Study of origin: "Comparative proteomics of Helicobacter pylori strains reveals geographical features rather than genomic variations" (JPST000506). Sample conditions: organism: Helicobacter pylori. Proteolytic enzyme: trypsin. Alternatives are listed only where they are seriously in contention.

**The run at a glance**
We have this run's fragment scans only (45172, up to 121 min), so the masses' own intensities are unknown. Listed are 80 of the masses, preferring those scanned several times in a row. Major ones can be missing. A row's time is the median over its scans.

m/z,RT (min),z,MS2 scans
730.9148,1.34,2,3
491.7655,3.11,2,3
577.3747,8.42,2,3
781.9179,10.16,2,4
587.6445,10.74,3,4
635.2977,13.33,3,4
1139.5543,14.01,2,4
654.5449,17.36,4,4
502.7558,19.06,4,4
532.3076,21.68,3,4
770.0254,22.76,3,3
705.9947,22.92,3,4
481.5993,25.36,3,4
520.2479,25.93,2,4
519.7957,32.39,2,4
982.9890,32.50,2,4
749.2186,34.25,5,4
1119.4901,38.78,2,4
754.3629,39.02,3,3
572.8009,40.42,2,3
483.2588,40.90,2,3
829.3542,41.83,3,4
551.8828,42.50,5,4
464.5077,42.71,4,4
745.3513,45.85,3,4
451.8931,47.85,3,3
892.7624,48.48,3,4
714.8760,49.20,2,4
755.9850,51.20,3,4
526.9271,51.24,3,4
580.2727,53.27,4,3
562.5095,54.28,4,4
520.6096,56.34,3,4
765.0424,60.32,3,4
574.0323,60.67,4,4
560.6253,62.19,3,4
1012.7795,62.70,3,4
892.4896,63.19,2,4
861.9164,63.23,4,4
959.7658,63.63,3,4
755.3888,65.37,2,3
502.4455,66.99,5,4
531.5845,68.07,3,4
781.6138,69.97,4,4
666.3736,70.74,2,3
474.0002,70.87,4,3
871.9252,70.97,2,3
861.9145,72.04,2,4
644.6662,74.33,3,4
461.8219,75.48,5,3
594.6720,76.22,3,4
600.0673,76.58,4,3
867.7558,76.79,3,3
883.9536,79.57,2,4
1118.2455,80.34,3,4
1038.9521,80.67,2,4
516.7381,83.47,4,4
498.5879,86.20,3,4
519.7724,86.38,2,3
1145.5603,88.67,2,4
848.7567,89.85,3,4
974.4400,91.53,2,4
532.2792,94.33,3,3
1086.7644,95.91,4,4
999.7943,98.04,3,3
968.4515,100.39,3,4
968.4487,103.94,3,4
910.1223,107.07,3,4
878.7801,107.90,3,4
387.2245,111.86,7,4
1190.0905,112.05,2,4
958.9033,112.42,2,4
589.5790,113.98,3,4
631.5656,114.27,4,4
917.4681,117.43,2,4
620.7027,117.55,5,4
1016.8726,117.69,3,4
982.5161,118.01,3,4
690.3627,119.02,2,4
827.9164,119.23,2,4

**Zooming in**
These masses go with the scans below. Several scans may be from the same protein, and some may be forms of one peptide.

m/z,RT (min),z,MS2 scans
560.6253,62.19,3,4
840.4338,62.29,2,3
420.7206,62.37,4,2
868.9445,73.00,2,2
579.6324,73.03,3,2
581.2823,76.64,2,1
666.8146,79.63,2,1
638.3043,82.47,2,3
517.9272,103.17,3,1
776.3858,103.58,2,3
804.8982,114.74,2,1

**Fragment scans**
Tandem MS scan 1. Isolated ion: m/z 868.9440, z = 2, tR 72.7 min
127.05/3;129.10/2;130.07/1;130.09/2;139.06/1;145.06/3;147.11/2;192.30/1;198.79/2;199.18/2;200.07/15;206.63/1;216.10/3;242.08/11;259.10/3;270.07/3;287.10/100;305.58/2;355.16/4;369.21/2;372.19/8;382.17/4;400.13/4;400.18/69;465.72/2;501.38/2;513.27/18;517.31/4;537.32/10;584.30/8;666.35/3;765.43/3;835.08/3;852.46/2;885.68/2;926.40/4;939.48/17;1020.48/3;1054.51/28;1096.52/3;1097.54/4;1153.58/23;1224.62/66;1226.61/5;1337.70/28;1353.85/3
First choice: [+57.0215]-DNLIAVDSSVESFRK 60%; alternatively D[+57.0215]NLIAVDSSVESFRK 10%
Same sequence; the site is what is uncertain.
Protein: Cag pathogenicity island protein (cagA, Q9RF16), if the peptide is right
Marked peaks, assuming the first:
mz,ion
147.11,y1
537.32,y4
666.35,y5
765.43,y6
852.46,y7
939.48,y8
1054.51,y9
1153.58,y10
1224.62,y11
1337.70,y12
287.10,b2
400.18,b3
513.27,b4
584.30,b5
129.10,y1-18
130.09,y1-17
270.07,b2-17
382.17,b3-18
145.06,a1
259.10,a2
372.19,a3

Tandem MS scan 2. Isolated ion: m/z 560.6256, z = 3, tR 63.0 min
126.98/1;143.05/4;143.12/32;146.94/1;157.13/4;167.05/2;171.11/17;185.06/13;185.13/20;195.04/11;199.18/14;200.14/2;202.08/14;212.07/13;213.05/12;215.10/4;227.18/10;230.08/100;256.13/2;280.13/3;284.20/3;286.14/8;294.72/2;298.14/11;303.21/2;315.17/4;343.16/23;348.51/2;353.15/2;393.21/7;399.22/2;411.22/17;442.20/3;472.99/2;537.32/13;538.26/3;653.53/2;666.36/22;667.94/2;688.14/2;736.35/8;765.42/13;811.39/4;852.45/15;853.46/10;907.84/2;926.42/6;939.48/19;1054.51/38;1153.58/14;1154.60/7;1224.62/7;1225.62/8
First choice: DNLIAVDSSVESFRK 99%
Protein: Cag pathogenicity island protein (cagA, Q9RF16)
Marked peaks:
mz,ion
303.21,y2
537.32,y4
666.36,y5
765.42,y6
852.45,y7
939.48,y8
1054.51,y9
1153.58,y10
1224.62,y11
230.08,b2
343.16,b3
212.07,b2-18
213.05,b2-17
811.39,b8-17
202.08,a2
315.17,a3
143.12,internal AV-28
157.13,internal IA-28
171.11,internal AV
185.13,internal IA
199.18,internal LI-28
215.10,internal VD
227.18,internal LI
284.20,internal IAV
286.14,internal AVD
399.22,internal IAVD
1225.62,y11+i

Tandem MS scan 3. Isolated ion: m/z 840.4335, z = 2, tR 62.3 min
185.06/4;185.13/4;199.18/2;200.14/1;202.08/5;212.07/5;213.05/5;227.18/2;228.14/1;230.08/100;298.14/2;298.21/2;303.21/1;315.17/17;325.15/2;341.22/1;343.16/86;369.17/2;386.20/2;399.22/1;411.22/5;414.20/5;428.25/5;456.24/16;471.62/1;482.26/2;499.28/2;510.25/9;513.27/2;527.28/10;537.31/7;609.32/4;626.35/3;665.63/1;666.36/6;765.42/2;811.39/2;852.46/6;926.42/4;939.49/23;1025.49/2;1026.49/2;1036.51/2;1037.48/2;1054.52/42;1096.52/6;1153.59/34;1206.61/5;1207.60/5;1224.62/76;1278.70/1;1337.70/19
The same neutral mass as scan 2, in a different charge state. Recurring here: that scan's y4, y5, y6, y7, y8, y9, y10 and y11.
First choice: DNLIAVDSSVESFRK 99%
Protein: Cag pathogenicity island protein (cagA, Q9RF16)
Marked peaks:
mz,ion
303.21,y2
537.31,y4
666.36,y5
765.42,y6
852.46,y7
939.49,y8
1054.52,y9
1153.59,y10
1224.62,y11
1337.70,y12
230.08,b2
343.16,b3
456.24,b4
527.28,b5
626.35,b6
1036.51,y9-18
1037.48,y9-17
1206.61,y11-18
1207.60,y11-17
212.07,b2-18
213.05,b2-17
325.15,b3-18
510.25,b5-17
609.32,b6-17
811.39,b8-17
202.08,a2
315.17,a3
428.25,a4
499.28,a5
185.13,internal IA
199.18,internal LI-28
200.14,internal NL-28
227.18,internal LI
228.14,internal NL
298.21,internal LIA
341.22,internal NLI
399.22,internal IAVD

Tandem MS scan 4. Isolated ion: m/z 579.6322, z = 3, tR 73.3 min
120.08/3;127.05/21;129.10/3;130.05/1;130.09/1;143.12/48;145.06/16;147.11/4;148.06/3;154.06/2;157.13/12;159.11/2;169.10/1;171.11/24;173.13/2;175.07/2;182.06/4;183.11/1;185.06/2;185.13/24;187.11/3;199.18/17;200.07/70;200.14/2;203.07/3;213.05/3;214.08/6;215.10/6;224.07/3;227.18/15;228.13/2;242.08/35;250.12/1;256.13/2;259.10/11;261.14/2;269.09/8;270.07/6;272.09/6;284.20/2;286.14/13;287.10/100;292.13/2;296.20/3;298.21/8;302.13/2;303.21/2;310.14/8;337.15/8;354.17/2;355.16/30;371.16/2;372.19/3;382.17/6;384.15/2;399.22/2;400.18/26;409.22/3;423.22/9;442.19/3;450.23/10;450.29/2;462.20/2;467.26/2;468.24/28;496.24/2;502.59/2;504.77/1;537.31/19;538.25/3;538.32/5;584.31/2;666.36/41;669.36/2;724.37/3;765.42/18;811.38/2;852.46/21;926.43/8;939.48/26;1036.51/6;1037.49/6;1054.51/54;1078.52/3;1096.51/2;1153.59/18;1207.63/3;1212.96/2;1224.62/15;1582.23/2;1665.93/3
First choice: D[+57.0215]NLIAVDSSVESFRK 35%; alternatively [+57.0215]-DNLIAVDSSVESFRK 30%
Same sequence; the site is what is uncertain.
Protein: Cag pathogenicity island protein (cagA, Q9RF16), if the peptide is right
Marked peaks, assuming the first:
mz,ion
147.11,y1
303.21,y2
450.29,y3
537.31,y4
666.36,y5
765.42,y6
852.46,y7
939.48,y8
1054.51,y9
1153.59,y10
1224.62,y11
669.36,y12(2+)
287.10,b2
400.18,b3
584.31,b5
129.10,y1-18
130.09,y1-17
1036.51,y9-18
1037.49,y9-17
269.09,b2-18
270.07,b2-17
382.17,b3-18
496.24,b4-17
145.06,a1
259.10,a2
372.19,a3
143.12,internal AV-28
157.13,internal IA-28
159.11,internal SV-28
169.10,internal SV-18
171.11,internal AV
175.07,internal SS
185.06,internal DS-18
185.13,internal IA
187.11,internal SV
199.18,internal LI-28
200.14,internal NL-28
203.07,internal DS
215.10,internal VD
227.18,internal LI
228.13,internal NL
284.20,internal IAV
286.14,internal AVD
298.21,internal LIA
302.13,internal VDS
399.22,internal IAVD
120.08,Imm-F

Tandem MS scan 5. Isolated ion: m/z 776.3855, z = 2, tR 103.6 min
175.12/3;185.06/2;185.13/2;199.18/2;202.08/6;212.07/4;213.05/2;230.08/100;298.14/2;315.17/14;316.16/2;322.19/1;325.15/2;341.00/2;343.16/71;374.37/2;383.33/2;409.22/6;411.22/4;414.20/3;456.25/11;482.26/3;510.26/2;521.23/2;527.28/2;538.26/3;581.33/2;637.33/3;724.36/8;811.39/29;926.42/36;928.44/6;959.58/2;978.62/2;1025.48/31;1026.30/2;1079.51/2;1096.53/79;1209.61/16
Relative to scan 3, this peptide measures about 128.10 Da lighter. The peaks in common include scan 3's b2, b3, b4 and b5. Moved by the same mass: scan 3's y2 to 175.12 (y1 here), y4 to 409.22 (y3 here), y5 to 538.26 (y4 here), y6 to 637.33 (y5 here), y7 to 724.36 (y6 here).
First choice: DNLIAVDSSVESFR 99%
Protein: Cag pathogenicity island protein (cagA, Q9RF16)
Marked peaks:
mz,ion
175.12,y1
322.19,y2
409.22,y3
538.26,y4
637.33,y5
724.36,y6
811.39,y7
926.42,y8
1025.48,y9
1096.53,y10
1209.61,y11
230.08,b2
343.16,b3
456.25,b4
527.28,b5
521.23,y4-17
212.07,b2-18
213.05,b2-17
325.15,b3-18
510.26,b5-17
202.08,a2
315.17,a3
185.13,internal IA

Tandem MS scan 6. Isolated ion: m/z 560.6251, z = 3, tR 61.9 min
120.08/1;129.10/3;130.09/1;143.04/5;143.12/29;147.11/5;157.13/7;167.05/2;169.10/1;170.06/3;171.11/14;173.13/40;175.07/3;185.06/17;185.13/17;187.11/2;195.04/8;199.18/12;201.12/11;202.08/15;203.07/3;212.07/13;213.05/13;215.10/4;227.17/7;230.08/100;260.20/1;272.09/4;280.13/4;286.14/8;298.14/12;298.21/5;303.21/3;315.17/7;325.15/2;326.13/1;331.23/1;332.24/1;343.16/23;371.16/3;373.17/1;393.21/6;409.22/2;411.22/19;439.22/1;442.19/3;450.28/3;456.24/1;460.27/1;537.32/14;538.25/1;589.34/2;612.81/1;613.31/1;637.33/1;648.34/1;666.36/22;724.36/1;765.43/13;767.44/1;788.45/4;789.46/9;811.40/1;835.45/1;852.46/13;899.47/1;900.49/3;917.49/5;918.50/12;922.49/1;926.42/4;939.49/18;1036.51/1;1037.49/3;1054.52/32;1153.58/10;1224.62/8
Same neutral mass as scan 3, at another charge and at about the same time. The peaks in common include scan 3's y4, y5, y6, y7, y8, y9, y10 and y11.
First choice: DNLIAVDSSVESFRK 99%
Protein: Cag pathogenicity island protein (cagA, Q9RF16)
Marked peaks:
mz,ion
147.11,y1
303.21,y2
450.28,y3
537.32,y4
666.36,y5
765.43,y6
852.46,y7
939.49,y8
1054.52,y9
1153.58,y10
1224.62,y11
612.81,y11(2+)
230.08,b2
343.16,b3
456.24,b4
129.10,y1-18
130.09,y1-17
648.34,y5-18
1036.51,y9-18
1037.49,y9-17
212.07,b2-18
213.05,b2-17
325.15,b3-18
326.13,b3-17
439.22,b4-17
724.36,b7-17
202.08,a2
315.17,a3
143.12,internal AV-28
157.13,internal IA-28
169.10,internal SV-18
171.11,internal AV
175.07,internal SS
185.06,internal DS-18
185.13,internal IA
187.11,internal SV
199.18,internal LI-28
203.07,internal DS
215.10,internal VD
227.17,internal LI
286.14,internal AVD
298.21,internal LIA
373.17,internal AVDS
120.08,Imm-F
613.31,y11(2+)+i
Probably co-isolated: SLESLQEALK [z=2] - b2 201.12, y2 260.20, y3 331.23, y4 460.27, y7 788.45, y8 917.49

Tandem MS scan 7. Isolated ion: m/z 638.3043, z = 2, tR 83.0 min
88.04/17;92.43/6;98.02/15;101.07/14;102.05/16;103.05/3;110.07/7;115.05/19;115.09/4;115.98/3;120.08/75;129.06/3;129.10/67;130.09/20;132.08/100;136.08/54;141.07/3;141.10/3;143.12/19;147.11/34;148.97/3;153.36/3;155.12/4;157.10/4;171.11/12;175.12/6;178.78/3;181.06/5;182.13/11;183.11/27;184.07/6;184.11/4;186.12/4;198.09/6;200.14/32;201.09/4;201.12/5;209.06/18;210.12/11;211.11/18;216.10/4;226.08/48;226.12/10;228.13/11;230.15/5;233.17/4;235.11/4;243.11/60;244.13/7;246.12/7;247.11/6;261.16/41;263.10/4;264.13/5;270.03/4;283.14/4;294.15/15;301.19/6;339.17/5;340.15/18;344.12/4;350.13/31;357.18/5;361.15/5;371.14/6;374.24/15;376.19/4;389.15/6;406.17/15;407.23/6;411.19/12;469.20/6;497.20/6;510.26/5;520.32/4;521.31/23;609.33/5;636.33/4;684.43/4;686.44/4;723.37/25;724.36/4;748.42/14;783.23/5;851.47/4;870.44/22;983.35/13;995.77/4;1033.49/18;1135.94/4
First choice: NQYFSDFINK 99%
Protein: Cag pathogenicity island protein (cagA, Q9RF16)
Marked peaks:
mz,ion
147.11,y1
261.16,y2
374.24,y3
521.31,y4
636.33,y5
723.37,y6
870.44,y7
1033.49,y8
243.11,b2
406.17,b3
129.10,y1-18
130.09,y1-17
244.13,y2-17
226.08,b2-17
389.15,b3-17
350.13,internal FSD
376.19,internal DFI
497.20,internal FSDF
88.04,Imm-D
101.07,Imm-Q
120.08,Imm-F
136.08,Imm-Y

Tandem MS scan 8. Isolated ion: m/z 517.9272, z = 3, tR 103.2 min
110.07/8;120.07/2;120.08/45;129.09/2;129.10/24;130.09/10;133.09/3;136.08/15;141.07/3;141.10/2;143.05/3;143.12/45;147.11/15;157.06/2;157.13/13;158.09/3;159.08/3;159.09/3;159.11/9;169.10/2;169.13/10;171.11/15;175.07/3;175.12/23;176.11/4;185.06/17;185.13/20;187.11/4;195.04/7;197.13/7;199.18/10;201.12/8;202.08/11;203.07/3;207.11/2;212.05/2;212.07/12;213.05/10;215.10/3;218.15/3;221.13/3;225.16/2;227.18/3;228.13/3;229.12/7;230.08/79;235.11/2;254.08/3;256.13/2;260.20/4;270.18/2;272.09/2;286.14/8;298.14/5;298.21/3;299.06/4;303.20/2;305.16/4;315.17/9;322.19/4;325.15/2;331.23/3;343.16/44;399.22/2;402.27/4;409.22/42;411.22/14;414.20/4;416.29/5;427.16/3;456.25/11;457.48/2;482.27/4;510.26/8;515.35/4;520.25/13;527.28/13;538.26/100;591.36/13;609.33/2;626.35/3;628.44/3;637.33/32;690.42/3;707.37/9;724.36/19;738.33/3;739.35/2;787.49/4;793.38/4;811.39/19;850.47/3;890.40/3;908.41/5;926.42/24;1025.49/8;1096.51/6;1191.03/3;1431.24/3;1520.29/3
Same neutral mass as scan 5, in a different charge state and at about the same time. Recurring here: scan 5's y2, y3, y4, y5, y6, y7, y8 and y9.
First choice: DNLIAVDSSVESFR 99%
Protein: Cag pathogenicity island protein (cagA, Q9RF16)
Marked peaks:
mz,ion
175.12,y1
322.19,y2
409.22,y3
538.26,y4
637.33,y5
724.36,y6
811.39,y7
926.42,y8
1025.49,y9
230.08,b2
343.16,b3
456.25,b4
527.28,b5
626.35,b6
158.09,y1-17
305.16,y2-17
520.25,y4-18
793.38,y7-18
908.41,y8-18
212.07,b2-18
213.05,b2-17
325.15,b3-18
510.26,b5-17
609.33,b6-17
202.08,a2
315.17,a3
143.12,internal AV-28
157.06,internal SS-18
157.13,internal IA-28
159.11,internal SV-28
169.10,internal SV-18
171.11,internal AV
175.07,internal SS
185.06,internal DS-18
185.13,internal IA
187.11,internal SV
199.18,internal LI-28
201.12,internal VE-28
203.07,internal DS
207.11,internal SF-28
215.10,internal VD
227.18,internal LI
228.13,internal NL
229.12,internal VE
235.11,internal SF
286.14,internal AVD
298.21,internal LIA
399.22,internal IAVD
120.08,Imm-F

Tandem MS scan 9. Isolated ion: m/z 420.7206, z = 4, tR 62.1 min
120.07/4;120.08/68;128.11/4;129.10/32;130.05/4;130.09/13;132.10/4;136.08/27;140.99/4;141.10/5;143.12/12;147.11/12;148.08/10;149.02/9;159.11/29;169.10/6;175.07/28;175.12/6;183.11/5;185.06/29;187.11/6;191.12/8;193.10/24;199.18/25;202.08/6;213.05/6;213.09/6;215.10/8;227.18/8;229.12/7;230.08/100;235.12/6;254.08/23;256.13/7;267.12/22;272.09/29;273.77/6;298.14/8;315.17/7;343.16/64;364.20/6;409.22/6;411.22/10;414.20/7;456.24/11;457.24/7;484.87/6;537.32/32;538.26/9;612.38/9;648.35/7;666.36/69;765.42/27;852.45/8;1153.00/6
The same neutral mass as scan 6, at another charge and at about the same time. Shared peaks include that scan's b2, b3, b4, y1, y4, y5, y6 and y7.
First choice: DNLIAVDSSVESFRK 99%
Protein: Cag pathogenicity island protein (cagA, Q9RF16)
Marked peaks:
mz,ion
147.11,y1
537.32,y4
666.36,y5
765.42,y6
852.45,y7
230.08,b2
343.16,b3
456.24,b4
129.10,y1-18
130.09,y1-17
648.35,y5-18
213.05,b2-17
202.08,a2
315.17,a3
159.11,internal SV-28
169.10,internal SV-18
175.07,internal SS
187.11,internal SV
199.18,internal LI-28
215.10,internal VD
227.18,internal LI
229.12,internal VE
120.08,Imm-F

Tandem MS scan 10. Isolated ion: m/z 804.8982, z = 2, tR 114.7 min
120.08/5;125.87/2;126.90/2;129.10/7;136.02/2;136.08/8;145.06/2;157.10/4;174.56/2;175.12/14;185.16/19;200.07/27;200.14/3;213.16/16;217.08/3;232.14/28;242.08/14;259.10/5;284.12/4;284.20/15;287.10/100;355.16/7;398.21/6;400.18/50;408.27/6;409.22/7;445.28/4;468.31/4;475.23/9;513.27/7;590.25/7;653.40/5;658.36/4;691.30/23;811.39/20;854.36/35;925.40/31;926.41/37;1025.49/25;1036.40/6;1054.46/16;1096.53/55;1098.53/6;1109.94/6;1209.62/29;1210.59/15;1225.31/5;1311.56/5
Against scan 8, the neutral mass is about 57.02 Da heavier. The peaks in common include that scan's y1, y3, y7, y8 and y9. Moved by the same mass: scan 8's b2 to 287.10, b3 to 400.18, b4 to 513.27.
First choice: [+57.0215]-DNLIAVDSSVESFR 65%; alternatively D[+57.0215]NLIAVDSSVESFR 10%
Same sequence; the site is what is uncertain.
Protein: Cag pathogenicity island protein (cagA, Q9RF16), if the peptide is right
Marked peaks, assuming the first:
mz,ion
175.12,y1
409.22,y3
811.39,y7
926.41,y8
1025.49,y9
1096.53,y10
1209.62,y11
287.10,b2
400.18,b3
513.27,b4
145.06,a1
259.10,a2
284.20,internal IAV
120.08,Imm-F

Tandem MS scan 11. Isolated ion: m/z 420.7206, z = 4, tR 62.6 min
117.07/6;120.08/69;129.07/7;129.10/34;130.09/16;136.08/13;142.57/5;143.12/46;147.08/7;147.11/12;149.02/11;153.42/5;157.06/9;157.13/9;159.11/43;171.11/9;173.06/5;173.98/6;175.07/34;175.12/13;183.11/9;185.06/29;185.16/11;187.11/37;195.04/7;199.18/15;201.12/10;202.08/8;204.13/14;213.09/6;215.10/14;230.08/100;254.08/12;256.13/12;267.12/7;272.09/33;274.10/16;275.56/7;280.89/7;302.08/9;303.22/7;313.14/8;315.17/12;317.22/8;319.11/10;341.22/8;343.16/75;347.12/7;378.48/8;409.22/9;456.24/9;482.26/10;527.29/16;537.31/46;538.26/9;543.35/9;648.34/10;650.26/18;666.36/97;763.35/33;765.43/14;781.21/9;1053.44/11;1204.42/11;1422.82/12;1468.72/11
The same precursor as scan 9. The peaks in common include scan 9's b2, b3, b4, y1, y4, y5 and y6.
First choice: DNLIAVDSSVESFRK 99%
Protein: Cag pathogenicity island protein (cagA, Q9RF16)
Marked peaks:
mz,ion
147.11,y1
303.22,y2
537.31,y4
666.36,y5
765.43,y6
230.08,b2
343.16,b3
456.24,b4
527.29,b5
129.10,y1-18
130.09,y1-17
648.34,y5-18
202.08,a2
315.17,a3
143.12,internal AV-28
147.08,internal SS-28
157.06,internal SS-18
159.11,internal SV-28
171.11,internal AV
175.07,internal SS
187.11,internal SV
215.10,internal VD
120.08,Imm-F

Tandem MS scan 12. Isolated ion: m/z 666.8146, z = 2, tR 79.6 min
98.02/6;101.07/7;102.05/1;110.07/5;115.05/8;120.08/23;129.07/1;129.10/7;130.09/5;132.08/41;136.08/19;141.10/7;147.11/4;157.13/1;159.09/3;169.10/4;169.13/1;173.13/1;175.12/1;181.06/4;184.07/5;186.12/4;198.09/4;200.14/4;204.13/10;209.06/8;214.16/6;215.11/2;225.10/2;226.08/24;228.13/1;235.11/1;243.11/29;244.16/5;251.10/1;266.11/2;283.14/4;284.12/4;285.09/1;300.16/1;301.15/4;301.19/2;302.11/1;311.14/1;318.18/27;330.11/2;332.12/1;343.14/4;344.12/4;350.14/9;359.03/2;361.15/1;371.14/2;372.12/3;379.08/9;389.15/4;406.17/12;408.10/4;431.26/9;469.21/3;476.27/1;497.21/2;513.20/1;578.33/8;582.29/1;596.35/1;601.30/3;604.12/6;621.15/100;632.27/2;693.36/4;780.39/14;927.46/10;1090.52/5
First choice: no reliable match

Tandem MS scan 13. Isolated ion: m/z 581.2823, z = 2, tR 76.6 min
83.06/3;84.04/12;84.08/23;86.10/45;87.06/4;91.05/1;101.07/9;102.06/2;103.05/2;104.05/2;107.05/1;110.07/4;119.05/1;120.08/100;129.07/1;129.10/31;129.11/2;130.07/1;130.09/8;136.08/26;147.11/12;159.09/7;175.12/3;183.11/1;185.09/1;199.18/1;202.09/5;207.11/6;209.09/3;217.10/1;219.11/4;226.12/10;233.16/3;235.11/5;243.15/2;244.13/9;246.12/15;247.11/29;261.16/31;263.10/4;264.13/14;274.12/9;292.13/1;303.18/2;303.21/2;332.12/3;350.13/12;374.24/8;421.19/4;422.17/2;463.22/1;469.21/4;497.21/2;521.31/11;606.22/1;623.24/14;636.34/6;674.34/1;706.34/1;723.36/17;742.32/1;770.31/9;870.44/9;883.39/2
Relative to scan 7, this peptide measures about 114.04 Da lighter. Shared peaks include that scan's y1, y2, y3, y4, y5, y6 and y7. Moved by the same mass: scan 7's b3 to 292.13 (b2 here).
First choice: QYFSDFINK 99%
Protein: Cag pathogenicity island protein (cagA, Q9RF16)
Marked peaks:
mz,ion
147.11,y1
261.16,y2
374.24,y3
521.31,y4
636.34,y5
723.36,y6
870.44,y7
292.13,b2
129.10,y1-18
130.09,y1-17
243.15,y2-18
244.13,y2-17
706.34,y6-17
274.12,b2-18
421.19,b3-18
422.17,b3-17
623.24,b5-18
770.31,b6-18
883.39,b7-18
101.07,a1
264.13,a2
207.11,internal FS-28
217.10,internal FS-18
235.11,internal FS
263.10,internal DF
332.12,internal FSD-18
350.13,internal FSD
463.22,internal SDFI
497.21,internal FSDF
84.04,Imm-Q-17
84.08,Imm-K-17
86.10,Imm-L/I
87.06,Imm-N
120.08,Imm-F
136.08,Imm-Y

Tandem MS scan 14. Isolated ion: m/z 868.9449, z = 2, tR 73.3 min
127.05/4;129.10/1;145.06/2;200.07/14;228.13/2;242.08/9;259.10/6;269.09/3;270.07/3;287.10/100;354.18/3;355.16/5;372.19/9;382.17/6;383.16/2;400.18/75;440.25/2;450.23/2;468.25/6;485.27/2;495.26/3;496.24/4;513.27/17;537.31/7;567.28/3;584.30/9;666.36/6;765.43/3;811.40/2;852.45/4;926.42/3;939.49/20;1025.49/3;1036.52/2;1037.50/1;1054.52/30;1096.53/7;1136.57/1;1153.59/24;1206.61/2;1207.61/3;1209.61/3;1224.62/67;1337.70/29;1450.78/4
First choice: D[+57.0215]NLIAVDSSVESFRK 45%; alternatively [+57.0215]-DNLIAVDSSVESFRK 20%
Same sequence; the site is what is uncertain.
Protein: Cag pathogenicity island protein (cagA, Q9RF16), if the peptide is right
Marked peaks, assuming the first:
mz,ion
537.31,y4
666.36,y5
765.43,y6
852.45,y7
939.49,y8
1054.52,y9
1153.59,y10
1224.62,y11
1337.70,y12
1450.78,y13
287.10,b2
400.18,b3
513.27,b4
584.30,b5
129.10,y1-18
1036.52,y9-18
1206.61,y11-18
1207.61,y11-17
269.09,b2-18
270.07,b2-17
382.17,b3-18
383.16,b3-17
495.26,b4-18
496.24,b4-17
567.28,b5-17
145.06,a1
259.10,a2
372.19,a3
485.27,a4
228.13,internal NL

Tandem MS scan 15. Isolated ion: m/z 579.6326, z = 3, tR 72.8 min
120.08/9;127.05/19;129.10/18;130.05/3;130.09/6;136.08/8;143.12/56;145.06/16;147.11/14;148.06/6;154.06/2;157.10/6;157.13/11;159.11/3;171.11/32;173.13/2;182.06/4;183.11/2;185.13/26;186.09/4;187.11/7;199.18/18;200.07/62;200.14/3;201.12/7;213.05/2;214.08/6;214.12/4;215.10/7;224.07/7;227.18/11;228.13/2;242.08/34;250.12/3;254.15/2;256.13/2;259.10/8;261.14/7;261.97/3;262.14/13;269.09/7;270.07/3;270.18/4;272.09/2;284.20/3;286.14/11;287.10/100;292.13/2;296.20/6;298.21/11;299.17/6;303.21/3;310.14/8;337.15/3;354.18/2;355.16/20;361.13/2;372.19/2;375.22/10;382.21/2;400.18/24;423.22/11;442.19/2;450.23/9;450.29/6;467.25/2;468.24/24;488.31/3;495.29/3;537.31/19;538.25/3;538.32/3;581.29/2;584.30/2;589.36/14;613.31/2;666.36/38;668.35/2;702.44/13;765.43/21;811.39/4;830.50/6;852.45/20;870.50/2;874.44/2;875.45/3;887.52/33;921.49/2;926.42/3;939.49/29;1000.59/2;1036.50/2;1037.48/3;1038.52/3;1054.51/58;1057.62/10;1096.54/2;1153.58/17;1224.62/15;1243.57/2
Against scan 2, the neutral mass is about 57.02 Da heavier. Recurring here: that scan's y4, y5, y6, y7, y8, y9, y10 and y11. Moved by the same mass: scan 2's b2 to 287.10, b3 to 400.18.
First choice: [+57.0215]-DNLIAVDSSVESFRK 60%; alternatively D[+57.0215]NLIAVDSSVESFRK 10%
Same sequence; the site is what is uncertain.
Protein: Cag pathogenicity island protein (cagA, Q9RF16), if the peptide is right
Marked peaks, assuming the first:
mz,ion
147.11,y1
303.21,y2
450.29,y3
537.31,y4
666.36,y5
765.43,y6
852.45,y7
939.49,y8
1054.51,y9
1153.58,y10
1224.62,y11
287.10,b2
400.18,b3
584.30,b5
129.10,y1-18
130.09,y1-17
921.49,y8-18
1036.50,y9-18
1037.48,y9-17
269.09,b2-18
270.07,b2-17
145.06,a1
259.10,a2
372.19,a3
284.20,internal IAV
286.14,internal AVD
298.21,internal LIA
120.08,Imm-F

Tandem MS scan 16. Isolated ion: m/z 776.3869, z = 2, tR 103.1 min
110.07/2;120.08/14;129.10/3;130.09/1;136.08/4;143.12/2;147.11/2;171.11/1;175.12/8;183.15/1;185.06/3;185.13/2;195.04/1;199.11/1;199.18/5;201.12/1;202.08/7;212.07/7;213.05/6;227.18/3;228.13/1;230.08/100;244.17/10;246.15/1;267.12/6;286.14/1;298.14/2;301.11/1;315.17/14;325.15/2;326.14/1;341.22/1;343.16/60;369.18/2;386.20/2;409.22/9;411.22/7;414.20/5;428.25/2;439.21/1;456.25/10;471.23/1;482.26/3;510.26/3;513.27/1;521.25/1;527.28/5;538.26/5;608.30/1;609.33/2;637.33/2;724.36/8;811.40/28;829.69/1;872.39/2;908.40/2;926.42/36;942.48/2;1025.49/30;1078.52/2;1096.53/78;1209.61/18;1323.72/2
Same neutral mass as scan 8, in a different charge state and at about the same time. Recurring here: scan 8's y1, y3, y4, y5, y6, y7, y8 and y9.
First choice: DNLIAVDSSVESFR 99%
Protein: Cag pathogenicity island protein (cagA, Q9RF16)
Marked peaks:
mz,ion
175.12,y1
409.22,y3
538.26,y4
637.33,y5
724.36,y6
811.40,y7
926.42,y8
1025.49,y9
1096.53,y10
1209.61,y11
230.08,b2
343.16,b3
456.25,b4
527.28,b5
1078.52,y10-18
212.07,b2-18
213.05,b2-17
325.15,b3-18
326.14,b3-17
510.26,b5-17
609.33,b6-17
202.08,a2
315.17,a3
428.25,a4
143.12,internal AV-28
171.11,internal AV
185.13,internal IA
199.18,internal LI-28
227.18,internal LI
228.13,internal NL
286.14,internal AVD
341.22,internal NLI
120.08,Imm-F

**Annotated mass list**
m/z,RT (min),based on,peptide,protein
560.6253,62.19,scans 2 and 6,DNLIAVDSSVESFRK,cagA
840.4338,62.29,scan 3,DNLIAVDSSVESFRK,cagA
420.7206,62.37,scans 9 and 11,DNLIAVDSSVESFRK,cagA
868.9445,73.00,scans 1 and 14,[+57.0215]-DNLIAVDSSVESFRK (uncertain),"cagA, if the peptide is right"
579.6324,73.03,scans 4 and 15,[+57.0215]-DNLIAVDSSVESFRK (uncertain),"cagA, if the peptide is right"
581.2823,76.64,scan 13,QYFSDFINK,cagA
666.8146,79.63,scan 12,not assigned,-
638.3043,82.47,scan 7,NQYFSDFINK,cagA
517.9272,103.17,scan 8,DNLIAVDSSVESFR,cagA
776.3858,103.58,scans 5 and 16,DNLIAVDSSVESFR,cagA
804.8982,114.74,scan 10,[+57.0215]-DNLIAVDSSVESFR (uncertain),"cagA, if the peptide is right"

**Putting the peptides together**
- Scans 2, 3, 5, 6, 7, 8, 9, 11, 13 and 16: 4 peptides of Cag pathogenicity island protein (cagA, Q9RF16). These scans cover residues 81-90 and 98-112 of its 1173 residues. Scans 1, 4, 10, 14 and 15 may belong here too.